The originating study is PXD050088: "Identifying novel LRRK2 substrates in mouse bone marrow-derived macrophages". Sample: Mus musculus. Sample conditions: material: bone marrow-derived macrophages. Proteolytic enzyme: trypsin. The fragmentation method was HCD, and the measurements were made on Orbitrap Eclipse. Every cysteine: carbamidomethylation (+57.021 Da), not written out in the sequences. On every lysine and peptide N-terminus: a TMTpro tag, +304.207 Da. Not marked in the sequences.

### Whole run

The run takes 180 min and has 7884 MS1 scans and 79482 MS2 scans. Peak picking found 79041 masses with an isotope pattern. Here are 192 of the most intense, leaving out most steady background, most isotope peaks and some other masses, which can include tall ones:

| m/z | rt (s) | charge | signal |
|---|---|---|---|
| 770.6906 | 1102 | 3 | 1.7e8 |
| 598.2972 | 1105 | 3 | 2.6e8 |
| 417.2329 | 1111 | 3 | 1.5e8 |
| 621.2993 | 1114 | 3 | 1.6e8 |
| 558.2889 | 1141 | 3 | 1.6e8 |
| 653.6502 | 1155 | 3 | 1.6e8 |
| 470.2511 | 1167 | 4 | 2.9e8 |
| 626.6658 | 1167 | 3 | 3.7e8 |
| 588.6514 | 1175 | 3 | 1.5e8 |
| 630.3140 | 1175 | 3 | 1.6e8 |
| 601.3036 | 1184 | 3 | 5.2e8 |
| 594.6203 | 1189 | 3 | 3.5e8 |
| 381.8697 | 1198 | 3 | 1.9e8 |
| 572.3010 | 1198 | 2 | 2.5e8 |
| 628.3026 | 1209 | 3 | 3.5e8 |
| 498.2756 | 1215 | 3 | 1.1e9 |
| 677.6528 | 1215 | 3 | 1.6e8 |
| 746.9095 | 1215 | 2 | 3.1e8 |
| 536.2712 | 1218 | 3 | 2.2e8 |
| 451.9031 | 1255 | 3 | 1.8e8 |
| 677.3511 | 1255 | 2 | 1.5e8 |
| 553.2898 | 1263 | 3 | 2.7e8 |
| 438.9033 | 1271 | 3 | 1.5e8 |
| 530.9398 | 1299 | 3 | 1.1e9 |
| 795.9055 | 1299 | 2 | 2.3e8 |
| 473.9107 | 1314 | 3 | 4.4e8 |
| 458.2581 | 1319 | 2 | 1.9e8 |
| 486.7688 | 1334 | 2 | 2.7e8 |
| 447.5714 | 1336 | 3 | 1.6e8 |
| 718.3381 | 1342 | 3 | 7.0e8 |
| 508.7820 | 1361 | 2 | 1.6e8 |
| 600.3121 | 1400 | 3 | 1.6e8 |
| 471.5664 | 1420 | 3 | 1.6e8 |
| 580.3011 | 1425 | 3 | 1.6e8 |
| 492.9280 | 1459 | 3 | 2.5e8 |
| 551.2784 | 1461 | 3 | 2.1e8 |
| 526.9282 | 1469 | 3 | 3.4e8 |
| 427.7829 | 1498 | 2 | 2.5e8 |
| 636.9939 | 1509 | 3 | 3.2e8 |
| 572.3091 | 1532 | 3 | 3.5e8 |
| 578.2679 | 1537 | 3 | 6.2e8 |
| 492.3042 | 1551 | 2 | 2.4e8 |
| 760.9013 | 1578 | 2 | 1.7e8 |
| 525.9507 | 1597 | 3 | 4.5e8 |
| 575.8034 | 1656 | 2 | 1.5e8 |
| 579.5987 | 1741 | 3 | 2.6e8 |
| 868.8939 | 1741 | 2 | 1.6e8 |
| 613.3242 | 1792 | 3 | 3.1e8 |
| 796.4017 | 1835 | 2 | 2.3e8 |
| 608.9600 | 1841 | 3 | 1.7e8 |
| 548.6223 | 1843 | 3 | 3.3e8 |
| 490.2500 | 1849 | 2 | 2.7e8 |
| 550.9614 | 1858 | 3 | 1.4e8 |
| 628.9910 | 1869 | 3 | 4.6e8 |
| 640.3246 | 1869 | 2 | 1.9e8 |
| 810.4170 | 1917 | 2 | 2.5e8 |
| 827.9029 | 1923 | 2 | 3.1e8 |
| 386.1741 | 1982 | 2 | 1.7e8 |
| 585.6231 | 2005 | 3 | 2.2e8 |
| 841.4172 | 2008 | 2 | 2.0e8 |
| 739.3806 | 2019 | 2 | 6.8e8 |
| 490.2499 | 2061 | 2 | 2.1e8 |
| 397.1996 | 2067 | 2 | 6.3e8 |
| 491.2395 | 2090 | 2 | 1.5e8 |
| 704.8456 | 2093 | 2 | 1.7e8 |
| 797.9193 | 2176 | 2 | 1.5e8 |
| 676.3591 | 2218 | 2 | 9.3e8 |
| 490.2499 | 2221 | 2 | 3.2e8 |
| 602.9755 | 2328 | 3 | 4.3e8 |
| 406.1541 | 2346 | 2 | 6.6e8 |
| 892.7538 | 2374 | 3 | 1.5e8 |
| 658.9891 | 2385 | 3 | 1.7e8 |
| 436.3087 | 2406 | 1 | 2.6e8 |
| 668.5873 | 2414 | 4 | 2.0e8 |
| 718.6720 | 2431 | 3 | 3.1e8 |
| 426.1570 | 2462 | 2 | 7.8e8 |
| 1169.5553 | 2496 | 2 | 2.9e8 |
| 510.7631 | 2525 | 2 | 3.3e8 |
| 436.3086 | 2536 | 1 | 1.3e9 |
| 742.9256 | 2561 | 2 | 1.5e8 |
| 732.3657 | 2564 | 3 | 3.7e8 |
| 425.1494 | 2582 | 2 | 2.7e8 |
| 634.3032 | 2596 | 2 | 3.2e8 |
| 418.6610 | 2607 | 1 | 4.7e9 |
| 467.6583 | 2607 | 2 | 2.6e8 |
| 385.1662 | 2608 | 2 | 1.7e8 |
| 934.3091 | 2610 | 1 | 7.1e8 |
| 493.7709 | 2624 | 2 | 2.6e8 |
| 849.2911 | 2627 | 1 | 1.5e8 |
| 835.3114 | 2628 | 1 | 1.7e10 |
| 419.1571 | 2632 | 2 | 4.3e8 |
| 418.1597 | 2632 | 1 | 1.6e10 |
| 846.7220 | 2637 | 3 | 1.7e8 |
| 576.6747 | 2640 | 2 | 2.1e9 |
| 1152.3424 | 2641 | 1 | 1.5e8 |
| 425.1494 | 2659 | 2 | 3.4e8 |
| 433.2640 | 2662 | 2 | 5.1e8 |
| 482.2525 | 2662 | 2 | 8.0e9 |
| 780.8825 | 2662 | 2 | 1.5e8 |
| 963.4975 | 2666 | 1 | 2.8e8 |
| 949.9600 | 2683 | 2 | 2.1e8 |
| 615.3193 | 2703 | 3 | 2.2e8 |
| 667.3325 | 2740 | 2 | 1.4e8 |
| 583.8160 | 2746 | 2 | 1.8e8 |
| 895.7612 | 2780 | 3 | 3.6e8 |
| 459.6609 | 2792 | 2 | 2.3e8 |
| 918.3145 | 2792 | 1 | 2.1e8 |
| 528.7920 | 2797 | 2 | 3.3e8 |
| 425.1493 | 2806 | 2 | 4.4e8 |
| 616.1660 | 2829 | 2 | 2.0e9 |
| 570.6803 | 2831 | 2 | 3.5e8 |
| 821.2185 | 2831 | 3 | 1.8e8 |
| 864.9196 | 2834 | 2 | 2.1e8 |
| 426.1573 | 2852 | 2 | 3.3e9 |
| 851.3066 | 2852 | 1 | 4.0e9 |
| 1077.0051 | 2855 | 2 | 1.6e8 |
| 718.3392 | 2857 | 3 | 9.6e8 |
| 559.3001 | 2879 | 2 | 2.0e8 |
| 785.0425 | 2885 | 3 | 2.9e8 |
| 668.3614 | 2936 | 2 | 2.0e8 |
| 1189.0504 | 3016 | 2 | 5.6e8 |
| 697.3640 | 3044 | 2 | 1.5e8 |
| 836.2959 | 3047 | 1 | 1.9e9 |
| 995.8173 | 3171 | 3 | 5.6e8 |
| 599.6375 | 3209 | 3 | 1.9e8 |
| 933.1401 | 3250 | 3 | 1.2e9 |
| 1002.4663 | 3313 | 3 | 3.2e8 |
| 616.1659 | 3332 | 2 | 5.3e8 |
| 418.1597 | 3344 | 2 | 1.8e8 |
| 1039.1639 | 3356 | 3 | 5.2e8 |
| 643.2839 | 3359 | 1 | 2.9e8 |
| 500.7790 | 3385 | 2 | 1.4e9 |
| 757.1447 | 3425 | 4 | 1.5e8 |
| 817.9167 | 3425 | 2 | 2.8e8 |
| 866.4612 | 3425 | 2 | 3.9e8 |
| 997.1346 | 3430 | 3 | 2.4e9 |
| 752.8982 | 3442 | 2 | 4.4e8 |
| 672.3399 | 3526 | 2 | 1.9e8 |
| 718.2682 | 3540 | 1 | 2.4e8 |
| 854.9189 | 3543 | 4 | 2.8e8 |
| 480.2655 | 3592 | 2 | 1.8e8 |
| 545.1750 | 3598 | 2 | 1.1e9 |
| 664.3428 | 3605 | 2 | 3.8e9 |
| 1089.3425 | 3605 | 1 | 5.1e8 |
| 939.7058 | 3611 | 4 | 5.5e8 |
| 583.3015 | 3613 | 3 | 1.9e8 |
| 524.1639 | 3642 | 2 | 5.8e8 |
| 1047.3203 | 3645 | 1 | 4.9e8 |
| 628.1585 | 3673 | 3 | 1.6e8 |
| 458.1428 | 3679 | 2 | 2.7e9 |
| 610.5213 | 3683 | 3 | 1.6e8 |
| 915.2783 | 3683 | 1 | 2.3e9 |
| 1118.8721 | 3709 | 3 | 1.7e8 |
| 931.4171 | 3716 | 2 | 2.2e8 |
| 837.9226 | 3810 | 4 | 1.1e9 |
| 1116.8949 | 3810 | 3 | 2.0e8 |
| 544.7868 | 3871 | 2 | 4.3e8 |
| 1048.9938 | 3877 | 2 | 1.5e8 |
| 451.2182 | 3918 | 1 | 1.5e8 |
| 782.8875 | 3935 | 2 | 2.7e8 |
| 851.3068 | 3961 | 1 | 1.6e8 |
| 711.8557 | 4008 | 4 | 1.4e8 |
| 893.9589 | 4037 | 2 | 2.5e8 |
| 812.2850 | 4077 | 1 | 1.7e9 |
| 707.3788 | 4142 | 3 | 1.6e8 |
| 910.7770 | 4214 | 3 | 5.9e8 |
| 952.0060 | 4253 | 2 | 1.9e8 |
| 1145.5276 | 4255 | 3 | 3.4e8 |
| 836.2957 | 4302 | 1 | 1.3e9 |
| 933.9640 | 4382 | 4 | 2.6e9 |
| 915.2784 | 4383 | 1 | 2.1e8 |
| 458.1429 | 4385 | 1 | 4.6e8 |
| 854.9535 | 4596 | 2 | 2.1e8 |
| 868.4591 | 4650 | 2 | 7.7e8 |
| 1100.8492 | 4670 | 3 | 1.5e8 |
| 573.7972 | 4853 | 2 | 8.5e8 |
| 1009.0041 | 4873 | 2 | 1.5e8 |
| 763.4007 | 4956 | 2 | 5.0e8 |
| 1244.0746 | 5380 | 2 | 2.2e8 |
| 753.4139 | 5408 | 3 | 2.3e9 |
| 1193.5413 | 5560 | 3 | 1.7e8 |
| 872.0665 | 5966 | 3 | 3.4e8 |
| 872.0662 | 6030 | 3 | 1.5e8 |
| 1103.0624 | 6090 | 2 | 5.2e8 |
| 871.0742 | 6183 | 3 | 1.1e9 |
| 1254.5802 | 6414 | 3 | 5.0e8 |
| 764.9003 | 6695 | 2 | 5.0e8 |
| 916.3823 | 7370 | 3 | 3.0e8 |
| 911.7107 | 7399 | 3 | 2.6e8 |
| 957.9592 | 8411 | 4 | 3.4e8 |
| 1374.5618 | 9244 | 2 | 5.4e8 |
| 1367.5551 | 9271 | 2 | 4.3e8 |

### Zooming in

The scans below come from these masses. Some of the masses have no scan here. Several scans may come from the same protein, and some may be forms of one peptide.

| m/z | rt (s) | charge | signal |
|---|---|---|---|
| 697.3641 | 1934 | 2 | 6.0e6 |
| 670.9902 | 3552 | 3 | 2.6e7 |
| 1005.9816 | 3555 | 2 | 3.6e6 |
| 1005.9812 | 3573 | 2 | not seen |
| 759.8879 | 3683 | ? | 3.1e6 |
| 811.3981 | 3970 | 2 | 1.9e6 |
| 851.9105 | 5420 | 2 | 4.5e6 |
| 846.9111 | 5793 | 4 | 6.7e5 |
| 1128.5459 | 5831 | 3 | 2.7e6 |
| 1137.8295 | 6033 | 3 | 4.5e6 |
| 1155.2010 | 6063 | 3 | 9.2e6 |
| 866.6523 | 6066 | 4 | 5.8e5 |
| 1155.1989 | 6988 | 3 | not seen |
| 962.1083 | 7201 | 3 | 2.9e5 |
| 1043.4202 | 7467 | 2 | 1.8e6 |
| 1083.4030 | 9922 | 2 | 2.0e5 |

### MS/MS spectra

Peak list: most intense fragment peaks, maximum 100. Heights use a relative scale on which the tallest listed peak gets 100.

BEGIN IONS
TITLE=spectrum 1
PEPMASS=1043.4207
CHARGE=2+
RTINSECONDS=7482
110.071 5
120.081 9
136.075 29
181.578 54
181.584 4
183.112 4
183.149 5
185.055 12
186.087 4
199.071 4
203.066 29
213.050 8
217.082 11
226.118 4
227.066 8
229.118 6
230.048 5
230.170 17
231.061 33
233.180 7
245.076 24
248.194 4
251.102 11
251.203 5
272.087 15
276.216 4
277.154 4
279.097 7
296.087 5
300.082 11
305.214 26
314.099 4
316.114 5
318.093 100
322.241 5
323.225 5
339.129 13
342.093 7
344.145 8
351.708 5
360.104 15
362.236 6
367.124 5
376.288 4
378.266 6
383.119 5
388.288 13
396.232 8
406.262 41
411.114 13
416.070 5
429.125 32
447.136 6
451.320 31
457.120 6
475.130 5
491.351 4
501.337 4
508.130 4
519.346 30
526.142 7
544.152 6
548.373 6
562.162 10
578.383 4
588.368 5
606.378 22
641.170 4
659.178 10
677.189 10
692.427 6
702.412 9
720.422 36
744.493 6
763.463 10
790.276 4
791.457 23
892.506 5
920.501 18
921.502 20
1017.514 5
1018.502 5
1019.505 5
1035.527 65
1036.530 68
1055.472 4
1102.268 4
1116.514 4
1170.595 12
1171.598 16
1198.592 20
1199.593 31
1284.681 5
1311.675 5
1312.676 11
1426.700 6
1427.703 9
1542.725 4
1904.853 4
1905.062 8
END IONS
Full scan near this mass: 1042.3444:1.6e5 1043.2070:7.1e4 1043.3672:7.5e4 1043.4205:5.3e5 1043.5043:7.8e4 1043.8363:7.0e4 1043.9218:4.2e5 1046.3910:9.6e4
Identified fragments: y3-H3PO4 (318.093), b7 isotope (1036.530), b7 (1035.527), b1 (406.262), b4 (720.422), b2 (519.346), imm(Y) (136.075), y2-H3PO4 (203.066), tag ion (305.214), b5 (791.457), b3 (606.378), b8 (1198.592), b6 isotope (921.502), b6 (920.501), a8 isotope (1171.598), int(DDE) (360.104), a8 (1170.595), a5 (763.463), y6-H3PO4 (677.189), y5-H3PO4 (562.162), b10 isotope (1427.703), b4-H2O (702.412), int(LDD) (344.145), int(DDE-H2O) (342.093), a4 (692.427), b10 (1426.700), y4-H3PO4 (447.136), a1 (378.266), a6 (892.506), b7-NH3 isotope (1019.505), b7-NH3 (1018.502), int(DDED) (475.130), b7-H2O (1017.514), b9 (1311.675), int(AED) (316.114), b3-H2O (588.368), y3 (416.070), b2-H2O (501.337), a2 (491.351), y7-H3PO4 (790.276), a3 (578.383)
Proposed peptide: TLSNAEDYLDDEDS(+79.97)D (99%)
Protein: Osteoclast-stimulating factor 1 (Ostf1, Q62422)

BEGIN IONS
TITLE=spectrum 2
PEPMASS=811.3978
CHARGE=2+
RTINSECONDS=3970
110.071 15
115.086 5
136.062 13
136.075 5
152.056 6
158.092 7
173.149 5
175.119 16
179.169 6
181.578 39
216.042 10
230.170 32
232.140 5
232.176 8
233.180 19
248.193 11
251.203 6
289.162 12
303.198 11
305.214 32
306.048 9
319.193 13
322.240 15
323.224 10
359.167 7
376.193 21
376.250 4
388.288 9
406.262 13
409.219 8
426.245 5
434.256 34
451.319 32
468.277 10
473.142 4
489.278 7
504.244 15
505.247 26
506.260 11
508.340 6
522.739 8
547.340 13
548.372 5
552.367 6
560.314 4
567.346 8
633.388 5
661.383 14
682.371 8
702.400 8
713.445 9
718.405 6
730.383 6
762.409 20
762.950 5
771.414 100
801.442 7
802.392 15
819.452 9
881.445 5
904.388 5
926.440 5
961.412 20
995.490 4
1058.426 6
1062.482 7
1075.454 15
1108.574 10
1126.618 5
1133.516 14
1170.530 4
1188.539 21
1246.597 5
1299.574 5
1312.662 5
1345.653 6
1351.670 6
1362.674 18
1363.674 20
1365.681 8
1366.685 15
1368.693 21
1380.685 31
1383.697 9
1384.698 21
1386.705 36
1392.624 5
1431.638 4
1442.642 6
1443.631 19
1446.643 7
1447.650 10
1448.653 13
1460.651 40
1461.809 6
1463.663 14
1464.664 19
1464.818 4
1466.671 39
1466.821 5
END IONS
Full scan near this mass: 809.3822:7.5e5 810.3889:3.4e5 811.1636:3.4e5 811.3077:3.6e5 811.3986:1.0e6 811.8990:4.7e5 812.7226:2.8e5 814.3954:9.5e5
Identified fragments: b1 (434.256), tag ion (305.214), y4 (376.193), y11 (1188.539), precursor-H3PO4²⁺ (762.409), y9 (961.412), y1 (175.119), y10 (1075.454), precursor-H2O²⁺ (802.392), b7 (1133.516), b3 (661.383), a1 (406.262), b2 (547.340), y3 (289.162), imm(Y(ph)) (216.042), b5 (819.452), y4-NH3 (359.167), b5-H2O (801.442), y1-NH3 (158.092), b6 (1062.482), y5 (489.278), b4 (718.405), y10-NH3 (1058.426), b8 (1246.597), imm(Y) (136.075), y2 (232.140), y8 (904.388), a3 (633.388), int(GTY(+79.97)A) (473.142), y6 (560.314), y11-H2O (1170.530)
Proposed peptide: ELNGTY(+79.97)AISGGR (99%)
Protein: Tyrosine-protein kinase SYK (Syk, P48025)

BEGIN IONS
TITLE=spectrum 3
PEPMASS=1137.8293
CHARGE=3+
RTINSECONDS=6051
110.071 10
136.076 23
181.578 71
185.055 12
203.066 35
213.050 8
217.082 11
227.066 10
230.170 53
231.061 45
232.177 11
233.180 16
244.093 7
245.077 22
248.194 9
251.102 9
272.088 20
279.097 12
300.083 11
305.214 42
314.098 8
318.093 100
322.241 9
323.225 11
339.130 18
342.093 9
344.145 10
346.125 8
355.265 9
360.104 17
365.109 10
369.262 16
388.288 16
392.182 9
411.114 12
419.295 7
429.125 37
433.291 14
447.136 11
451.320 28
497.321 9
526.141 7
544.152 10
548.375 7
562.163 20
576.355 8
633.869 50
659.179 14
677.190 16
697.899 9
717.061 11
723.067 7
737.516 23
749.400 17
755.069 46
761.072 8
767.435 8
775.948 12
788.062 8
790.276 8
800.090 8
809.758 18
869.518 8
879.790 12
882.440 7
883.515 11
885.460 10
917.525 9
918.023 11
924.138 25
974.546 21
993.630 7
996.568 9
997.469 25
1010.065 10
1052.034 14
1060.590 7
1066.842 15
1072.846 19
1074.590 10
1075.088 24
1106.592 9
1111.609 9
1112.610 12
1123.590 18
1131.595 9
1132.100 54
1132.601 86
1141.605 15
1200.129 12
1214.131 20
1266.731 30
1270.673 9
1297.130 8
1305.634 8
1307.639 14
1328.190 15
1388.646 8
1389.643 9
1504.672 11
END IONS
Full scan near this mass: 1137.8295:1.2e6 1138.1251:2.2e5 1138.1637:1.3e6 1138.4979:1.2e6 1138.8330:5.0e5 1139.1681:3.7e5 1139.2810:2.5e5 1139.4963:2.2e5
Identified fragments: y3-H3PO4 (318.093), b16-H3PO4²⁺ isotope (1132.601), b16-H3PO4²⁺ (1132.100), b6²⁺ (633.869), tag ion (305.214), y2-H3PO4 (203.066), b6 (1266.731), b15-H3PO4²⁺ isotope (1075.088), imm(Y) (136.076), b1 (737.516), b13-H3PO4²⁺ (974.546), y5-H3PO4 (562.163), int(DDE) (360.104), b1²⁺ (369.262), y6-H3PO4 (677.190), b2²⁺ (433.291), b9²⁺ (775.948), y4-H3PO4 (447.136), b12-H3PO4²⁺ isotope (918.023), b15-H3PO4²⁺ (1074.590), int(LDD) (344.145), b14-H3PO4²⁺ (1010.065), b12-H3PO4²⁺ (917.525), int(DYL) (392.182), int(DDE-H2O) (342.093), b8²⁺ (697.899), b3²⁺ (497.321), y7-H3PO4 (790.276), b9-NH3²⁺ (767.435), b5²⁺ (576.355), int(DGA) (244.093), b3 (993.630)
Proposed peptide: KQQGTDGARTLS(+79.97)NAEDYLDDEDS(+79.97)D (80%) / KQQGTDGART(+79.97)LSNAEDYLDDEDS(+79.97)D (20%)
Protein: Osteoclast-stimulating factor 1 (Ostf1, Q62422)

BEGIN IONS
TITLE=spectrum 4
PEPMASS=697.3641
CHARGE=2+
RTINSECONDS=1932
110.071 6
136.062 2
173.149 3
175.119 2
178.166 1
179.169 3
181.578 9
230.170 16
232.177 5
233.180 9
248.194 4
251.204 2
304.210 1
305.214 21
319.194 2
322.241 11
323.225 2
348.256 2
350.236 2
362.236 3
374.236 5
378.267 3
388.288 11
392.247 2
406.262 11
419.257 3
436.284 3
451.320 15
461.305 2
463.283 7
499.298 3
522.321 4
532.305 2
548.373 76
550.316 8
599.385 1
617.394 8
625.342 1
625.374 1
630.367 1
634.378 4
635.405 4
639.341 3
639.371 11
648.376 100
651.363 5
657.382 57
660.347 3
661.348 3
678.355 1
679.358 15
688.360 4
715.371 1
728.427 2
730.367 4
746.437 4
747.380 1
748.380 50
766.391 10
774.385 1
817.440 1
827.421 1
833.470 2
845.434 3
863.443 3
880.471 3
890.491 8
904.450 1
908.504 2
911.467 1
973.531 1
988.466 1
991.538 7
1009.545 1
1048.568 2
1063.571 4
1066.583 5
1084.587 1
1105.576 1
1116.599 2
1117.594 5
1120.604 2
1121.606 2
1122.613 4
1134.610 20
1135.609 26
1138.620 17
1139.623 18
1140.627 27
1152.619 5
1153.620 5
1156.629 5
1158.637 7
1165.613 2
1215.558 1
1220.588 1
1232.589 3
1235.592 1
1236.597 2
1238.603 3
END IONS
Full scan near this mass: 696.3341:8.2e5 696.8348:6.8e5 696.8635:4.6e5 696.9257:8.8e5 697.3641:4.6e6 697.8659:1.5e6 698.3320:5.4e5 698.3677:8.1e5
Identified fragments: precursor-H3PO4²⁺ (648.376), y2 (548.373), b5-H3PO4 (748.380), tag ion (305.214), b4 (679.358), y1 (451.320), b1 (406.262), y6-H3PO4 (890.491), b3 (550.316), y3-H3PO4 (617.394), b2 (463.283), a4 (651.363), y4-H3PO4 (746.437), precursor-H2O²⁺ (688.360), a3 (522.321), b4-H2O (661.348), b6-H3PO4 (845.434), a1 (378.267), b3-H2O (532.305), y5-H3PO4 (833.470), y3 (715.371), y6 (988.466)
Proposed peptide: TGSES(+79.97)PK (99%)
Protein: Axin-1 (Axin1, O35625)

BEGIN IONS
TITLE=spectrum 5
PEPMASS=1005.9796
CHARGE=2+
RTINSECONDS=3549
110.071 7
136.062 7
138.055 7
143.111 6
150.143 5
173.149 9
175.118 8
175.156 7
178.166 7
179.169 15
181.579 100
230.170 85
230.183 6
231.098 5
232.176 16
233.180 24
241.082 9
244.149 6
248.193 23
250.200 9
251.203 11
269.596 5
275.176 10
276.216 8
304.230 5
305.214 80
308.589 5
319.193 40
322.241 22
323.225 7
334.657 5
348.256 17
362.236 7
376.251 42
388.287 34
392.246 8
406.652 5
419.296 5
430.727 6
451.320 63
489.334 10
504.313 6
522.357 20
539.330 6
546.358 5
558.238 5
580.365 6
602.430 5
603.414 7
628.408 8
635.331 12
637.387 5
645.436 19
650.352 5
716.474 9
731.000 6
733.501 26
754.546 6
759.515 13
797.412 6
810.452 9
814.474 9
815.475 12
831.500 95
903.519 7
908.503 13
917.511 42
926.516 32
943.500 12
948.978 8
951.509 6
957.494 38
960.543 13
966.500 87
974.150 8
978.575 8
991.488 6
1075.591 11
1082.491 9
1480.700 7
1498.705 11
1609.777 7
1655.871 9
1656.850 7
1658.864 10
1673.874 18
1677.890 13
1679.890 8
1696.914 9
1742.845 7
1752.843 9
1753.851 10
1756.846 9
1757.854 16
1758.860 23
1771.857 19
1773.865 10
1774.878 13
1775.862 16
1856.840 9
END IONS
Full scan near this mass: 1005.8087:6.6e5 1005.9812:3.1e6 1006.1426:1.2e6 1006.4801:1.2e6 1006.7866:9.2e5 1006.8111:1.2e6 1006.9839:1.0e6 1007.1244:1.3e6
Identified fragments: b5 (831.500), tag ion (305.214), y1 (451.320), b1 (376.251), b3 (645.436), a1 (348.256), b6 (960.543), b2 (489.334), b4 (716.474), b5-NH3 (814.474), b3-NH3 (628.408)
Proposed peptide: ALRADENY(+79.97)Y(+79.97)K (99%)
Protein: Tyrosine-protein kinase SYK (Syk, P48025)

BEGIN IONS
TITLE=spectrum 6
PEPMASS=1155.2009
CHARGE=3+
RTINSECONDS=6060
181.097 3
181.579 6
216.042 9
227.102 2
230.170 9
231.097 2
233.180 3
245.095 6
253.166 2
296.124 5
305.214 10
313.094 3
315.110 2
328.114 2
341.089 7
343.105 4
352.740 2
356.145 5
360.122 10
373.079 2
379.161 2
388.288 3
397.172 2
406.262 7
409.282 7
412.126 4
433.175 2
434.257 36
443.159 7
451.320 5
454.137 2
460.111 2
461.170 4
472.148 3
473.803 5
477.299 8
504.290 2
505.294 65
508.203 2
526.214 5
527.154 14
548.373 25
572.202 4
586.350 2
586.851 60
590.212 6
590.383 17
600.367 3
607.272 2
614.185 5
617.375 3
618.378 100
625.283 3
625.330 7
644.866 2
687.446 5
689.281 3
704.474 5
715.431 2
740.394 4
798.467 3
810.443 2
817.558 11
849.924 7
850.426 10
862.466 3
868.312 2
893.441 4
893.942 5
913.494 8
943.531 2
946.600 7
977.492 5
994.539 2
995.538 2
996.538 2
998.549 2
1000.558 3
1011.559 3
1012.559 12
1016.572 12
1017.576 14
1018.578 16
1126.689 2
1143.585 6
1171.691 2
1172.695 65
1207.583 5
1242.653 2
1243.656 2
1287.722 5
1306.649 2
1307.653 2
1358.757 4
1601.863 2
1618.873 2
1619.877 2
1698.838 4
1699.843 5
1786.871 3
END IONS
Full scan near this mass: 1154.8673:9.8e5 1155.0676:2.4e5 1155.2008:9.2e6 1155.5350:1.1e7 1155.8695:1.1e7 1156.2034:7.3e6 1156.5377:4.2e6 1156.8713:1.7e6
Identified fragments: b3 (618.378), b2 (505.294), y7 (1172.695), y7²⁺ (586.851), b1 (434.257), y2 (548.373), a3 (590.383), int(PY(+79.97)AD) (527.154), y4 (817.558), int(PM(+15.99)D) (360.122), y11²⁺ isotope (850.426), tag ion (305.214), imm(Y(ph)) (216.042), b6-CH4SO (913.494), a2 (477.299), a1 (406.262), y4²⁺ (409.282), int(PY(+79.97)) (341.089), y5 (946.600), int(PEEIR) (625.330), y11²⁺ (849.924), int(PM(+15.99)) (245.095), b8-CH4SO (1143.585), int(PM(+15.99)DTE) (590.212), y8 (1287.722), y3 (704.474), y12²⁺ isotope (893.942), b6 (977.492), b8 (1207.583), y11 isotope (1699.843), y5²⁺ (473.803), y3-NH3 (687.446), int(PEE) (356.145), y1 (451.320), int(PM(+15.99)DT) (461.170), y11 (1698.838), int(VY(+79.97)) (343.105), int(PY(+79.97)A) (412.126), y12²⁺ (893.441), y9 (1358.757), b5-CH4SO (798.467), int(PY(+79.97)-CO) (313.094), b3-H2O (600.367), b5 (862.466), int(PM(+15.99)DTEV) (689.281), int(EVY(+79.97)) (472.148), int(EVY(+79.97)-H2O) (454.137), int(PE) (227.102), b4 (715.431), int(Y(+79.97)E) (373.079), b9-CH4SO isotope (1243.656), b9 isotope (1307.653), int(TE) (231.097), y3²⁺ (352.740), b9-CH4SO (1242.653), b9 (1306.649), int(VY(+79.97)-CO) (315.110), int(Y(+79.97)ES) (460.111)
Proposed peptide: EALPM(+15.99)DTEVY(+79.97)ESPY(+79.97)ADPEEIRPK (70%) / EALPM(+15.99)DTEVY(+79.97)ES(+79.97)PYADPEEIRPK (15%) / EALPM(+15.99)DTEVYES(+79.97)PY(+79.97)ADPEEIRPK (15%)
Protein: Tyrosine-protein kinase SYK (Syk, P48025)

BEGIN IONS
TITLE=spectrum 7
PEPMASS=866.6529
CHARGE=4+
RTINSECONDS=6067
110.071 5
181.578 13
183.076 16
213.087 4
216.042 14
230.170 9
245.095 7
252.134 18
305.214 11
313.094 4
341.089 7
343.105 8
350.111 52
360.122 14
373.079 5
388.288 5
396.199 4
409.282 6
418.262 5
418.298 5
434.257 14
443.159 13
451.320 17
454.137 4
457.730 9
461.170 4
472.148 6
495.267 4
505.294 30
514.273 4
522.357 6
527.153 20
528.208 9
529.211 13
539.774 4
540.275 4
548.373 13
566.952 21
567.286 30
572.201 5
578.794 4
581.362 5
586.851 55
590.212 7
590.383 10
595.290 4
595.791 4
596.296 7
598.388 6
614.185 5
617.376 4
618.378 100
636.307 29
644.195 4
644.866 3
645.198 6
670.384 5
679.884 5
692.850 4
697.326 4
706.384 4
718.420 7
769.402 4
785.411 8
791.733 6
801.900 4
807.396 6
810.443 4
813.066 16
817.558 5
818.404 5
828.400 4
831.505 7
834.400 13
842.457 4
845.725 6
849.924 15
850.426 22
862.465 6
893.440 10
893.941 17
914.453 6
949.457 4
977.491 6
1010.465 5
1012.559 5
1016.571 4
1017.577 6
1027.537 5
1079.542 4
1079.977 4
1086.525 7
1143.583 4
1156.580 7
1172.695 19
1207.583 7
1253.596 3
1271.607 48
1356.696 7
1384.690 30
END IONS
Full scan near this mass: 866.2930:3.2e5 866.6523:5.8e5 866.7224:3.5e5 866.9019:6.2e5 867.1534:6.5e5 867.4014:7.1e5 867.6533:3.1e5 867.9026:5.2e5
Identified fragments: b3 (618.378), y7²⁺ (586.851), b2 (505.294), y11³⁺ isotope (567.286), y11²⁺ isotope (850.426), y11³⁺ (566.952), int(PY(+79.97)AD) (527.153), y7 (1172.695), y1 (451.320), y12²⁺ isotope (893.941), y11²⁺ (849.924), imm(Y(ph)) (216.042), b1 (434.257), int(PM(+15.99)D) (360.122), y2 (548.373), tag ion (305.214), y12²⁺ (893.440), a3 (590.383), int(PM(+15.99)DTE) (590.212), b8 (1207.583), y4²⁺ (409.282), b6 (977.491), b5 (862.465), int(EVY(+79.97)) (472.148), y9²⁺ (679.884), y4 (817.558), int(PM(+15.99)DT) (461.170), int(EVY(+79.97)-H2O) (454.137), b8-CH4SO (1143.583)
Proposed peptide: EALPM(+15.99)DTEVY(+79.97)ESPY(+79.97)ADPEEIRPK (70%) / EALPM(+15.99)DTEVYES(+79.97)PY(+79.97)ADPEEIRPK (20%)
Protein: Tyrosine-protein kinase SYK (Syk, P48025)

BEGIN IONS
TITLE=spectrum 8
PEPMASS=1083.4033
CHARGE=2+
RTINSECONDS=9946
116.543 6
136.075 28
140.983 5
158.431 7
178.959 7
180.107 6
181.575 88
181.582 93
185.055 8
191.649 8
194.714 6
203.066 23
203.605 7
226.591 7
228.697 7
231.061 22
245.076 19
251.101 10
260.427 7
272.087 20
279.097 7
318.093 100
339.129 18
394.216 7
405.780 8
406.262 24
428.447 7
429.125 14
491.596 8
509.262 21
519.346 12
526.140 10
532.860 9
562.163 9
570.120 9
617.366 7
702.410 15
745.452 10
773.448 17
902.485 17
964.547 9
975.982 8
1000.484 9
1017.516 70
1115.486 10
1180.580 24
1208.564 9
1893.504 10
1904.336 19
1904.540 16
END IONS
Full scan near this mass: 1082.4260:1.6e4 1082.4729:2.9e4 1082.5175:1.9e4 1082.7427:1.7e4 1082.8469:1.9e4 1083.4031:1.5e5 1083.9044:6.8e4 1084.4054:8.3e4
Relative to scan 1, the neutral mass is about 79.97 Da heavier. Recurring here: scan 1's b1 and b2. Moved by the same mass: scan 1's b6 to 1000.484, b7 to 1115.486.
Identified fragments: y3-H3PO4 (318.093), b7-H3PO4 (1017.516), imm(Y) (136.075), b8-H3PO4 (1180.580), b1 (406.262), y2-H3PO4 (203.066), b5-H3PO4 (773.448), b6-H3PO4 (902.485), b4-H3PO4 (702.410), b2 (519.346), b7 (1115.486), y5-H3PO4 (562.163), b6 (1000.484)
Proposed peptide: TLS(+79.97)NAEDYLDDEDS(+79.97)D (99%)
Protein: Osteoclast-stimulating factor 1 (Ostf1, Q62422)

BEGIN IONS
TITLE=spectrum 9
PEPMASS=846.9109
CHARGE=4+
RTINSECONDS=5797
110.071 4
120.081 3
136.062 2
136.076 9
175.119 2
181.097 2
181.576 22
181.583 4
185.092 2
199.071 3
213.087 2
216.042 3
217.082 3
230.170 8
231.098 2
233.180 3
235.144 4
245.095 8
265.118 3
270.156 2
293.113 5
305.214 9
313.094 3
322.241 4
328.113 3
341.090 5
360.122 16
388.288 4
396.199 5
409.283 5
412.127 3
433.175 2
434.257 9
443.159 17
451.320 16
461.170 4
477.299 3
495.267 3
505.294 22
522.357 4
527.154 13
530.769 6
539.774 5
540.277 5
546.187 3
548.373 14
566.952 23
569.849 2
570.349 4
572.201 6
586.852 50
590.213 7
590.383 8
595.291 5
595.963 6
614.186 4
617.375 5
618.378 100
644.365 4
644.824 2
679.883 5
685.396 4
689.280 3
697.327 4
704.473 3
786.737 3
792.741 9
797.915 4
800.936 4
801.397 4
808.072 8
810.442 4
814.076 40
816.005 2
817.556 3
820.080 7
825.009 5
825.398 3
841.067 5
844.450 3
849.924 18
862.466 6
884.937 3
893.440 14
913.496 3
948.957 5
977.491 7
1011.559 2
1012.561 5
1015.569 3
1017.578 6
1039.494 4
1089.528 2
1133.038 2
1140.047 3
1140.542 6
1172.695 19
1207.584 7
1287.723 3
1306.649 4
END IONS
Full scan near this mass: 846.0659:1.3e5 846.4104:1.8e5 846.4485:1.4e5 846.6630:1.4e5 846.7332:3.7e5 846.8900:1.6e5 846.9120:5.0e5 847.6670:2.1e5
Identified fragments: b3 (618.378), y7²⁺ (586.852), y11³⁺ (566.952), b2 (505.294), y7 (1172.695), y11²⁺ (849.924), int(PM(+15.99)D) (360.122), y1 (451.320), y12²⁺ (893.440), y2 (548.373), int(PY(+79.97)AD) (527.154), imm(Y) (136.076), tag ion (305.214), b1 (434.257), int(PM(+15.99)) (245.095), a3 (590.383), b8 (1207.584), int(PM(+15.99)DTE) (590.213), b6 (977.491), y12³⁺ (595.963), b5 (862.466), y4²⁺ (409.283), y13-H2O²⁺ (948.957), int(PY(+79.97)) (341.090), int(YE) (293.113), y9²⁺ (679.883), y8²⁺ (644.365), int(PM(+15.99)DT) (461.170), b9 (1306.649), y14²⁺ (1039.494), y10²⁺ (801.397), int(DT) (217.082), int(PM(+15.99)DTEV) (689.280), y3 (704.473), y8 (1287.723), y4 (817.556), b5-H2O (844.450), b6-CH4SO (913.496), int(PY(+79.97)A) (412.127), int(YE-CO) (265.118), imm(Y(ph)) (216.042), int(PY(+79.97)-CO) (313.094), int(DT-H2O) (199.071), a2 (477.299), int(TE) (231.098), int(DP) (213.087), int(SP) (185.092)
Proposed peptide: EALPM(+15.99)DTEVYESPY(+79.97)ADPEEIRPK selected as M+1 (95%)
Protein: Tyrosine-protein kinase SYK (Syk, P48025)

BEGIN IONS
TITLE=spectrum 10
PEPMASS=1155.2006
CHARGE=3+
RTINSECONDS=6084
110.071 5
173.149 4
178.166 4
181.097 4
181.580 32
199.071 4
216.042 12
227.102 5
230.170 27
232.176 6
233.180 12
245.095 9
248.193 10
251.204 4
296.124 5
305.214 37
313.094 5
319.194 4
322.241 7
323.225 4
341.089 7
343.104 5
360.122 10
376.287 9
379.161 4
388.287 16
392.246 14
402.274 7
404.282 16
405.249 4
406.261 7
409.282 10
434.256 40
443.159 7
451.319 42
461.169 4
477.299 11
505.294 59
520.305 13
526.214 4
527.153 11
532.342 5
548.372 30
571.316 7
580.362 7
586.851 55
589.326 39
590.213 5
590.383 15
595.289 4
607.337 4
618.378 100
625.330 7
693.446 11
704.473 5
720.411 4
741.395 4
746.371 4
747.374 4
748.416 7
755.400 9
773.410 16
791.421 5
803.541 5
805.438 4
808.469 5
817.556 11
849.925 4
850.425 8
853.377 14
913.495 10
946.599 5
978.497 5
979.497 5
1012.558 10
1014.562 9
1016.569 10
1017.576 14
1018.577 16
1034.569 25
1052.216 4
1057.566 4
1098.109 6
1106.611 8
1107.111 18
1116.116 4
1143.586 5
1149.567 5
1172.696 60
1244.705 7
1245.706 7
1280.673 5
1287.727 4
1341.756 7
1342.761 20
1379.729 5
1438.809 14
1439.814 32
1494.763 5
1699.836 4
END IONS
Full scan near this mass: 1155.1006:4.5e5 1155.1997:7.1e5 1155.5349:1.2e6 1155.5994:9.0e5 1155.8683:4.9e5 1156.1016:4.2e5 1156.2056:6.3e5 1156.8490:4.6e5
Identified fragments: b3 (618.378), y7 (1172.696), b2 (505.294), y7²⁺ (586.851), y1 (451.319), b1 (434.256), tag ion (305.214), y2 (548.372), a3 (590.383), imm(Y(ph)) (216.042), y4 (817.556), a2 (477.299), int(PY(+79.97)AD) (527.153), y4²⁺ (409.282), b6-CH4SO (913.495), int(PM(+15.99)D) (360.122), y11²⁺ isotope (850.425), a1 (406.261), int(PEEIR) (625.330), y5 (946.599), y3 (704.473), y11²⁺ (849.925), y8 (1287.727)
Proposed peptide: EALPM(+15.99)DT(+79.97)EVYESPY(+79.97)ADPEEIRPK (75%) / EALPM(+15.99)DTEVYES(+79.97)PY(+79.97)ADPEEIRPK (10%) / EALPM(+15.99)DTEVY(+79.97)ESPY(+79.97)ADPEEIRPK (5%) / EALPM(+15.99)DT(+79.97)EVYES(+79.97)PYADPEEIRPK (5%)
Protein: Tyrosine-protein kinase SYK (Syk, P48025)

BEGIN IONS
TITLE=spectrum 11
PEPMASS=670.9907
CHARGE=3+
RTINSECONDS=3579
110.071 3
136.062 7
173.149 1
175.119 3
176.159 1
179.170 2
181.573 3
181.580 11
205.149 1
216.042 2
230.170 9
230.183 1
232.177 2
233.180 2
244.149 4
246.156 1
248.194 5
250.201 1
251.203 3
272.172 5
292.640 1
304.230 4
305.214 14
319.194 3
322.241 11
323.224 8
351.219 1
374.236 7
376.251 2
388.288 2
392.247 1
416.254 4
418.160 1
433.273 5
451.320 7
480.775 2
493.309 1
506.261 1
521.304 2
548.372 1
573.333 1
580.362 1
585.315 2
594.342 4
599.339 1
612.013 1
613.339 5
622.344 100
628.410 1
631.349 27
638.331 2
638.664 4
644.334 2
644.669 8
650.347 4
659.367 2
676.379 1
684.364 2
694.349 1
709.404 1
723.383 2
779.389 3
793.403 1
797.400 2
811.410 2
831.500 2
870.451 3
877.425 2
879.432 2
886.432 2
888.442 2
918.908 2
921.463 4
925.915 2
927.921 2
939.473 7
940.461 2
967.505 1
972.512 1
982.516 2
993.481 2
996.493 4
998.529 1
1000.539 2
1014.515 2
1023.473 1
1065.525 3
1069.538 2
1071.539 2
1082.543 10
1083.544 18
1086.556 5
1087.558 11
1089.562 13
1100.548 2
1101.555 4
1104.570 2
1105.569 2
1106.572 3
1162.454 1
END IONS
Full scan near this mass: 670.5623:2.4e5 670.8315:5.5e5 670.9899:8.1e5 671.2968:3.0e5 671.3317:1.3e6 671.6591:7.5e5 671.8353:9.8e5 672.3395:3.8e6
The same neutral mass as scan 5, at another charge and at about the same time. Shared peaks include scan 5's b1, b5 and y1.
Identified fragments: tag ion (305.214), b3²⁺ (323.224), y1 (451.320), b5²⁺ (416.254), b5 (831.500), imm(Y(ph)) (216.042), b1 (376.251), b6²⁺ (480.775), precursor-H3PO4³⁺ (638.331), y5-H2O (1162.454), y2 (694.349), b3-NH3 (628.410)
Proposed peptide: ALRADENY(+79.97)Y(+79.97)K (90%)
Protein: Tyrosine-protein kinase SYK (Syk, P48025)

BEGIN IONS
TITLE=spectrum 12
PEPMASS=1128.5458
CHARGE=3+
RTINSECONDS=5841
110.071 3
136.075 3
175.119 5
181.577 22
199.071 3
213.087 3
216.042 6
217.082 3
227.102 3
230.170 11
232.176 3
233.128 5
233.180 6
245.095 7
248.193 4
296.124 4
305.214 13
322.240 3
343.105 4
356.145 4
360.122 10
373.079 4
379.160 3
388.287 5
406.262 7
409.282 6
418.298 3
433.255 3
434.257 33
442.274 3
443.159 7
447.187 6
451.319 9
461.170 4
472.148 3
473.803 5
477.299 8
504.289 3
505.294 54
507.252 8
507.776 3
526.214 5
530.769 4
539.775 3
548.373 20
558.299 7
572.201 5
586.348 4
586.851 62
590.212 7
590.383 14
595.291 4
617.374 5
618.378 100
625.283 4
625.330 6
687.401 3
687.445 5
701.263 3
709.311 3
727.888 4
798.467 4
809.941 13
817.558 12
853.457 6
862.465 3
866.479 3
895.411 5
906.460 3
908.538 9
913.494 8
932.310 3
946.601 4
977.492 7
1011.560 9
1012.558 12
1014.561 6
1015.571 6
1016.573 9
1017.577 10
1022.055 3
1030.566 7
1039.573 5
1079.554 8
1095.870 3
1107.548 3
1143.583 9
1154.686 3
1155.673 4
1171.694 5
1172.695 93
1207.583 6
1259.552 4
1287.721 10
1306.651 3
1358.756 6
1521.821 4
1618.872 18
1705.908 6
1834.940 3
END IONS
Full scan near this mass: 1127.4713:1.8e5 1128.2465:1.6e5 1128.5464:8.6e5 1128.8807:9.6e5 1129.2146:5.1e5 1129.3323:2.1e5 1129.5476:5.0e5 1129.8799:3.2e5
Identified fragments: b3 (618.378), y7 (1172.695), y7²⁺ (586.851), b2 (505.294), b1 (434.257), y2 (548.373), y11 (1618.872), a3 (590.383), tag ion (305.214), y11²⁺ (809.941), y4 (817.558), y8 (1287.721), int(PM(+15.99)D) (360.122), y1 (451.319), b8-CH4SO (1143.583), b6-CH4SO (913.494), a2 (477.299), b6 (977.492), int(PM(+15.99)) (245.095), int(PM(+15.99)DTE) (590.212), a1 (406.262), y9 (1358.756), b8 (1207.583), int(PYAD) (447.187), int(PEEIR) (625.330), y12 (1705.908), y12²⁺ (853.457), imm(Y(ph)) (216.042), y4²⁺ (409.282), y5²⁺ (473.803), y3-NH3 (687.445), y7-NH3 (1155.673), int(PEE) (356.145), int(Y(+79.97)E) (373.079), int(VY(+79.97)) (343.105), int(PM(+15.99)DT) (461.170), y10 (1521.821), b5-CH4SO (798.467), y5 (946.601), imm(Y) (136.075), b5 (862.465), int(DT) (217.082), int(EVY(+79.97)) (472.148), b9 (1306.651), y13 (1834.940), int(DT-H2O) (199.071), int(PE) (227.102), int(DP) (213.087), y7-H2O (1154.686)
Proposed peptide: EALPM(+15.99)DTEVY(+79.97)ESPYADPEEIRPK (95%)
Protein: Tyrosine-protein kinase SYK (Syk, P48025)

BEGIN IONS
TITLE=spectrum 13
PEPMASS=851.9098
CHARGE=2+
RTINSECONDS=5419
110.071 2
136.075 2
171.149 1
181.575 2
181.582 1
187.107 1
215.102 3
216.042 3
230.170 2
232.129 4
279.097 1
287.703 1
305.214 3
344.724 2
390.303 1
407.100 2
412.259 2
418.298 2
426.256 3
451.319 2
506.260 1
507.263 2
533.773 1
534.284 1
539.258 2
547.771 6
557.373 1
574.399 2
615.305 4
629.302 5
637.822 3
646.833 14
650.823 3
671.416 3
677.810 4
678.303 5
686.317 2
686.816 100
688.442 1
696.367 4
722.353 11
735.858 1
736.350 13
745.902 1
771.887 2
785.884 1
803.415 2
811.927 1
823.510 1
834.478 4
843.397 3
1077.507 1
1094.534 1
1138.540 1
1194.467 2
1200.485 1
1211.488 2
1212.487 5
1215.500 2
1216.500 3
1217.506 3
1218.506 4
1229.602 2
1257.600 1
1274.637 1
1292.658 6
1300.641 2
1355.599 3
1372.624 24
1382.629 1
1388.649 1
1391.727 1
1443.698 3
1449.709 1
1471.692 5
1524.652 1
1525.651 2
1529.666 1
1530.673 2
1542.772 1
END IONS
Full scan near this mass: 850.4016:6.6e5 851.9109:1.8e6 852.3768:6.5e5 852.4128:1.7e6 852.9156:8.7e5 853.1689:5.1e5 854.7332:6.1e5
Identified fragments: b7²⁺ (686.816), b7 (1372.624), b8²⁺ (736.350), b5²⁺ (547.771), b7-NH3²⁺ (678.303), b6²⁺ (629.302), b8 (1471.692), b4-NH3 (834.478), y2 (232.129), b7-H2O²⁺ (677.810), imm(Y(ph)) (216.042), a8 (1443.698), b7-NH3 (1355.599), precursor-NH3²⁺ (843.397), y2-NH3 (215.102), tag ion (305.214), b3-NH3 (671.416), b1 (418.298), imm(Y) (136.075), int(YY(+79.97)) (407.100), b2 (574.399), a6 (1229.602), b5-NH3²⁺ (539.258), b9²⁺ (785.884), b5 (1094.534), b5-NH3 (1077.507), b3 (688.442), b6 (1257.600), b2-NH3 (557.373), a1 (390.303), int(YD) (279.097)
Proposed peptide: LRNYY(+79.97)YDVVN (99%)
Protein: Tyrosine-protein kinase SYK (Syk, P48025)

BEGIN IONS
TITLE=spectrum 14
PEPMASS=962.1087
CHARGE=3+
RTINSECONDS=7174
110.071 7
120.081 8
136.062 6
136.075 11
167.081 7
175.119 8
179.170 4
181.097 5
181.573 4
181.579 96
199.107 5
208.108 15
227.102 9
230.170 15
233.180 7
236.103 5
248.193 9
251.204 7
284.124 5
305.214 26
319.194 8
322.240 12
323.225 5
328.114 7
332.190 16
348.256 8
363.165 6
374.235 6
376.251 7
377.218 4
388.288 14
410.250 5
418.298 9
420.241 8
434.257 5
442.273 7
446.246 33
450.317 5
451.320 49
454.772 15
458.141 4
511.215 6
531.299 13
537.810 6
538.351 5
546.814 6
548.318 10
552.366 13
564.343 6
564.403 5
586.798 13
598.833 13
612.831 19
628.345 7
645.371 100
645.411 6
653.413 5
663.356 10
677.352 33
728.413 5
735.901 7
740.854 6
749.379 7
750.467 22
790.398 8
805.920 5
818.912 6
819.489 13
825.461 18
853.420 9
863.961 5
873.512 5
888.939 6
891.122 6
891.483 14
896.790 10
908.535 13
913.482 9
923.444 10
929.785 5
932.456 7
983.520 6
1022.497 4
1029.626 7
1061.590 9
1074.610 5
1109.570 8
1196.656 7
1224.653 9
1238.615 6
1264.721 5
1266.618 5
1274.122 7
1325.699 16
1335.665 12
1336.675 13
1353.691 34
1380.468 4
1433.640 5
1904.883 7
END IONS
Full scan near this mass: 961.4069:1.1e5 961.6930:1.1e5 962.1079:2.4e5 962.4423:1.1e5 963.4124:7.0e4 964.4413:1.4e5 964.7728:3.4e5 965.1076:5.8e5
Identified fragments: y5 (645.371), b9 (1353.691), b5²⁺ (446.246), b9²⁺ (677.352), tag ion (305.214), b8²⁺ (612.831), y7-H3PO4 (825.461), b3²⁺ (332.190), a9 (1325.699), b5 (891.483), b7²⁺ (531.299), b9-NH3 (1336.675), imm(Y) (136.075), y7 (923.444), y4 (548.318), b7 (1061.590), b8 (1224.653), b13-H3PO4²⁺ (853.420), y1 (175.119), b11²⁺ (790.398), y5-NH3 (628.345), a8 (1196.656), b15-H3PO4²⁺ (932.456), b12²⁺ (818.912), b14-H3PO4²⁺ (888.939), y13-H3PO4 (1433.640), y6-H3PO4 (728.413), int(PEG) (284.124)
Proposed peptide: RSDLDLGYEPEGS(+79.97)ASPT(+79.97)PPYLR (95%)
Protein: Axin-1 (Axin1, O35625)

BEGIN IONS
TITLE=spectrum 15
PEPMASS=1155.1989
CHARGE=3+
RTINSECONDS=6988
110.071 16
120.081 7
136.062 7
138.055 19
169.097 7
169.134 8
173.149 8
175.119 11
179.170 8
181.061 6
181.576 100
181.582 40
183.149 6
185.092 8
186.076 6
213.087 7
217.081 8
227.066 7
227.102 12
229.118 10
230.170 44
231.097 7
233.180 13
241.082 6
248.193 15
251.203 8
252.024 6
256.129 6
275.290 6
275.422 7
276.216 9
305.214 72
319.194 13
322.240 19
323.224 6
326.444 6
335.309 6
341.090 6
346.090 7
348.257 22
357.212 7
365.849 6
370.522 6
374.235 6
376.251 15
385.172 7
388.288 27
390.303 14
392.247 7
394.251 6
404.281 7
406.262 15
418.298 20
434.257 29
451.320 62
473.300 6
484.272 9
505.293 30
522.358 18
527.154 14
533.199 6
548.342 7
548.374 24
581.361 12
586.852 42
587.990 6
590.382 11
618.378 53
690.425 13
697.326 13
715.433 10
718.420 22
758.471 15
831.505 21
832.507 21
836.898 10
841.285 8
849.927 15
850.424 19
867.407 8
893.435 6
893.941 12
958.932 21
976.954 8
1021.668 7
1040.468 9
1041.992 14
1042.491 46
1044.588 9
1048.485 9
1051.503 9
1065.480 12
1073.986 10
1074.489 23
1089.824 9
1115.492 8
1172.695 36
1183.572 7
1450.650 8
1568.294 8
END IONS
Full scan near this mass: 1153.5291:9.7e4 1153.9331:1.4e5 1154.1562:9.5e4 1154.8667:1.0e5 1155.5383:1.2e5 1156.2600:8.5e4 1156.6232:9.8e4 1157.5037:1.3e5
Against scan 12, the neutral mass is about 79.96 Da heavier. Recurring here: scan 12's b1, b2, b3, y1, y2, y7 and y7²⁺. Shifted by that mass, divided by the ion's charge: scan 12's y11²⁺ to 849.927, y12²⁺ to 893.435.
Identified fragments: tag ion (305.214), y1 (451.320), b3 (618.378), y7²⁺ (586.852), y7 (1172.695), b2 (505.293), b1 (434.257), y2 (548.374), y11²⁺ isotope (850.424), a1 (406.262), y11²⁺ (849.927), int(PY(+79.97)AD) (527.154), y12²⁺ isotope (893.941), a3 (590.382), b4 (715.433), y12²⁺ (893.435)
Proposed peptide: EALPM(+15.99)DT(+79.97)EVYESPY(+79.97)ADPEEIRPK (55%) / EALPM(+15.99)DTEVY(+79.97)ESPY(+79.97)ADPEEIRPK (20%) / EALPM(+15.99)DTEVYES(+79.97)PY(+79.97)ADPEEIRPK (5%)
Protein: Tyrosine-protein kinase SYK (Syk, P48025)

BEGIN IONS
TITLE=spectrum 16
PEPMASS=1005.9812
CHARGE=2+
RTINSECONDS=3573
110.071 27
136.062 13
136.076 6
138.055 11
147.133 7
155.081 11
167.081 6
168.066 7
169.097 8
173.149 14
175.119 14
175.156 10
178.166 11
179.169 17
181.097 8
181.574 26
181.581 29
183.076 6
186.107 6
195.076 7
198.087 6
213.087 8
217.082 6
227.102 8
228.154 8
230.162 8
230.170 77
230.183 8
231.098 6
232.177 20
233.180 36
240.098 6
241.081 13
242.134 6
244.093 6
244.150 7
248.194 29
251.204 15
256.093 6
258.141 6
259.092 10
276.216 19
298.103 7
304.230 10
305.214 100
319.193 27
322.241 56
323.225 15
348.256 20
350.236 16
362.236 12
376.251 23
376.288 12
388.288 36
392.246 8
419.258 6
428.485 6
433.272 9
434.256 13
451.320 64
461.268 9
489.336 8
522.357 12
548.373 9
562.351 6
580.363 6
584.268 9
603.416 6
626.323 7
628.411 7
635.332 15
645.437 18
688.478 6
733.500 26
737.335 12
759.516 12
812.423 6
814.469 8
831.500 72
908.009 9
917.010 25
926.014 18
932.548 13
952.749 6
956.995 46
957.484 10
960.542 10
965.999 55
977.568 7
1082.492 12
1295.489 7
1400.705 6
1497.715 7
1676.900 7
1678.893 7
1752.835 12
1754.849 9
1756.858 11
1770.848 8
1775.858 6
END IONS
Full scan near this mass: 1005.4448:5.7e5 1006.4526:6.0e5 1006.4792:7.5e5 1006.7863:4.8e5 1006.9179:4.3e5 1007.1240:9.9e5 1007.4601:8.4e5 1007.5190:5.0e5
The same neutral mass as scan 11, at another charge and at about the same time. Shared peaks include scan 11's b1, b5 and y1.
Identified fragments: tag ion (305.214), b5 (831.500), y1 (451.320), precursor-H3PO4²⁺ (956.995), b1 (376.251), a1 (348.256), b3 (645.437), a6 (932.548), b6 (960.542), b5-NH3 (814.469), b2 (489.336), b3-NH3 (628.411), y6 (1295.489), imm(Y) (136.076)
Proposed peptide: ALRADENY(+79.97)Y(+79.97)K (99%)
Protein: Tyrosine-protein kinase SYK (Syk, P48025)

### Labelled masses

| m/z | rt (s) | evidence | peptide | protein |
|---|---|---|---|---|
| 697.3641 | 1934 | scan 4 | TGSES(+79.97)PK | Axin1 |
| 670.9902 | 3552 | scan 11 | ALRADENY(+79.97)Y(+79.97)K | Syk |
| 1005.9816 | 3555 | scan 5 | ALRADENY(+79.97)Y(+79.97)K | Syk |
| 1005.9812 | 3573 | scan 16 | ALRADENY(+79.97)Y(+79.97)K | Syk |
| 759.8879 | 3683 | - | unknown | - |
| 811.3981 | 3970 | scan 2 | ELNGTY(+79.97)AISGGR | Syk |
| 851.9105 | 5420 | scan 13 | LRNYY(+79.97)YDVVN | Syk |
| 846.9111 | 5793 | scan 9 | EALPM(+15.99)DTEVYESPY(+79.97)ADPEEIRPK selected as M+1 | Syk |
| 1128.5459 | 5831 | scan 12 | EALPM(+15.99)DTEVY(+79.97)ESPYADPEEIRPK | Syk |
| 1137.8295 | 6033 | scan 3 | KQQGTDGARTLS(+79.97)NAEDYLDDEDS(+79.97)D (site uncertain) | Ostf1 |
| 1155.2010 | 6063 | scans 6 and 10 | EALPM(+15.99)DT(+79.97)EVYESPY(+79.97)ADPEEIRPK (site uncertain) | Syk |
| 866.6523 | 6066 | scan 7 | EALPM(+15.99)DTEVY(+79.97)ESPY(+79.97)ADPEEIRPK (site uncertain) | Syk |
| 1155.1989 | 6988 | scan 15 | EALPM(+15.99)DT(+79.97)EVYESPY(+79.97)ADPEEIRPK (site uncertain) | Syk |
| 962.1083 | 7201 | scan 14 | RSDLDLGYEPEGS(+79.97)ASPT(+79.97)PPYLR | Axin1 |
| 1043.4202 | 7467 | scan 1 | TLSNAEDYLDDEDS(+79.97)D | Ostf1 |
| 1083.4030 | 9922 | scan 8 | TLS(+79.97)NAEDYLDDEDS(+79.97)D | Ostf1 |

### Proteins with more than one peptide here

- Scans 1, 3 and 8: 2 peptides of Osteoclast-stimulating factor 1 (Ostf1, Q62422). These scans cover residues 192-215 of its 215 residues.
- Scans 2, 5, 6, 7, 9, 10, 11, 12, 13, 15 and 16: 4 peptides of Tyrosine-protein kinase SYK (Syk, P48025). These scans cover residues 68-79, 333-355, 512-521 and 620-629 of its 629 residues.
- Scans 4 and 14: 2 peptides of Axin-1 (Axin1, O35625). These scans cover residues 63-84 and 213-219 of its 863 residues.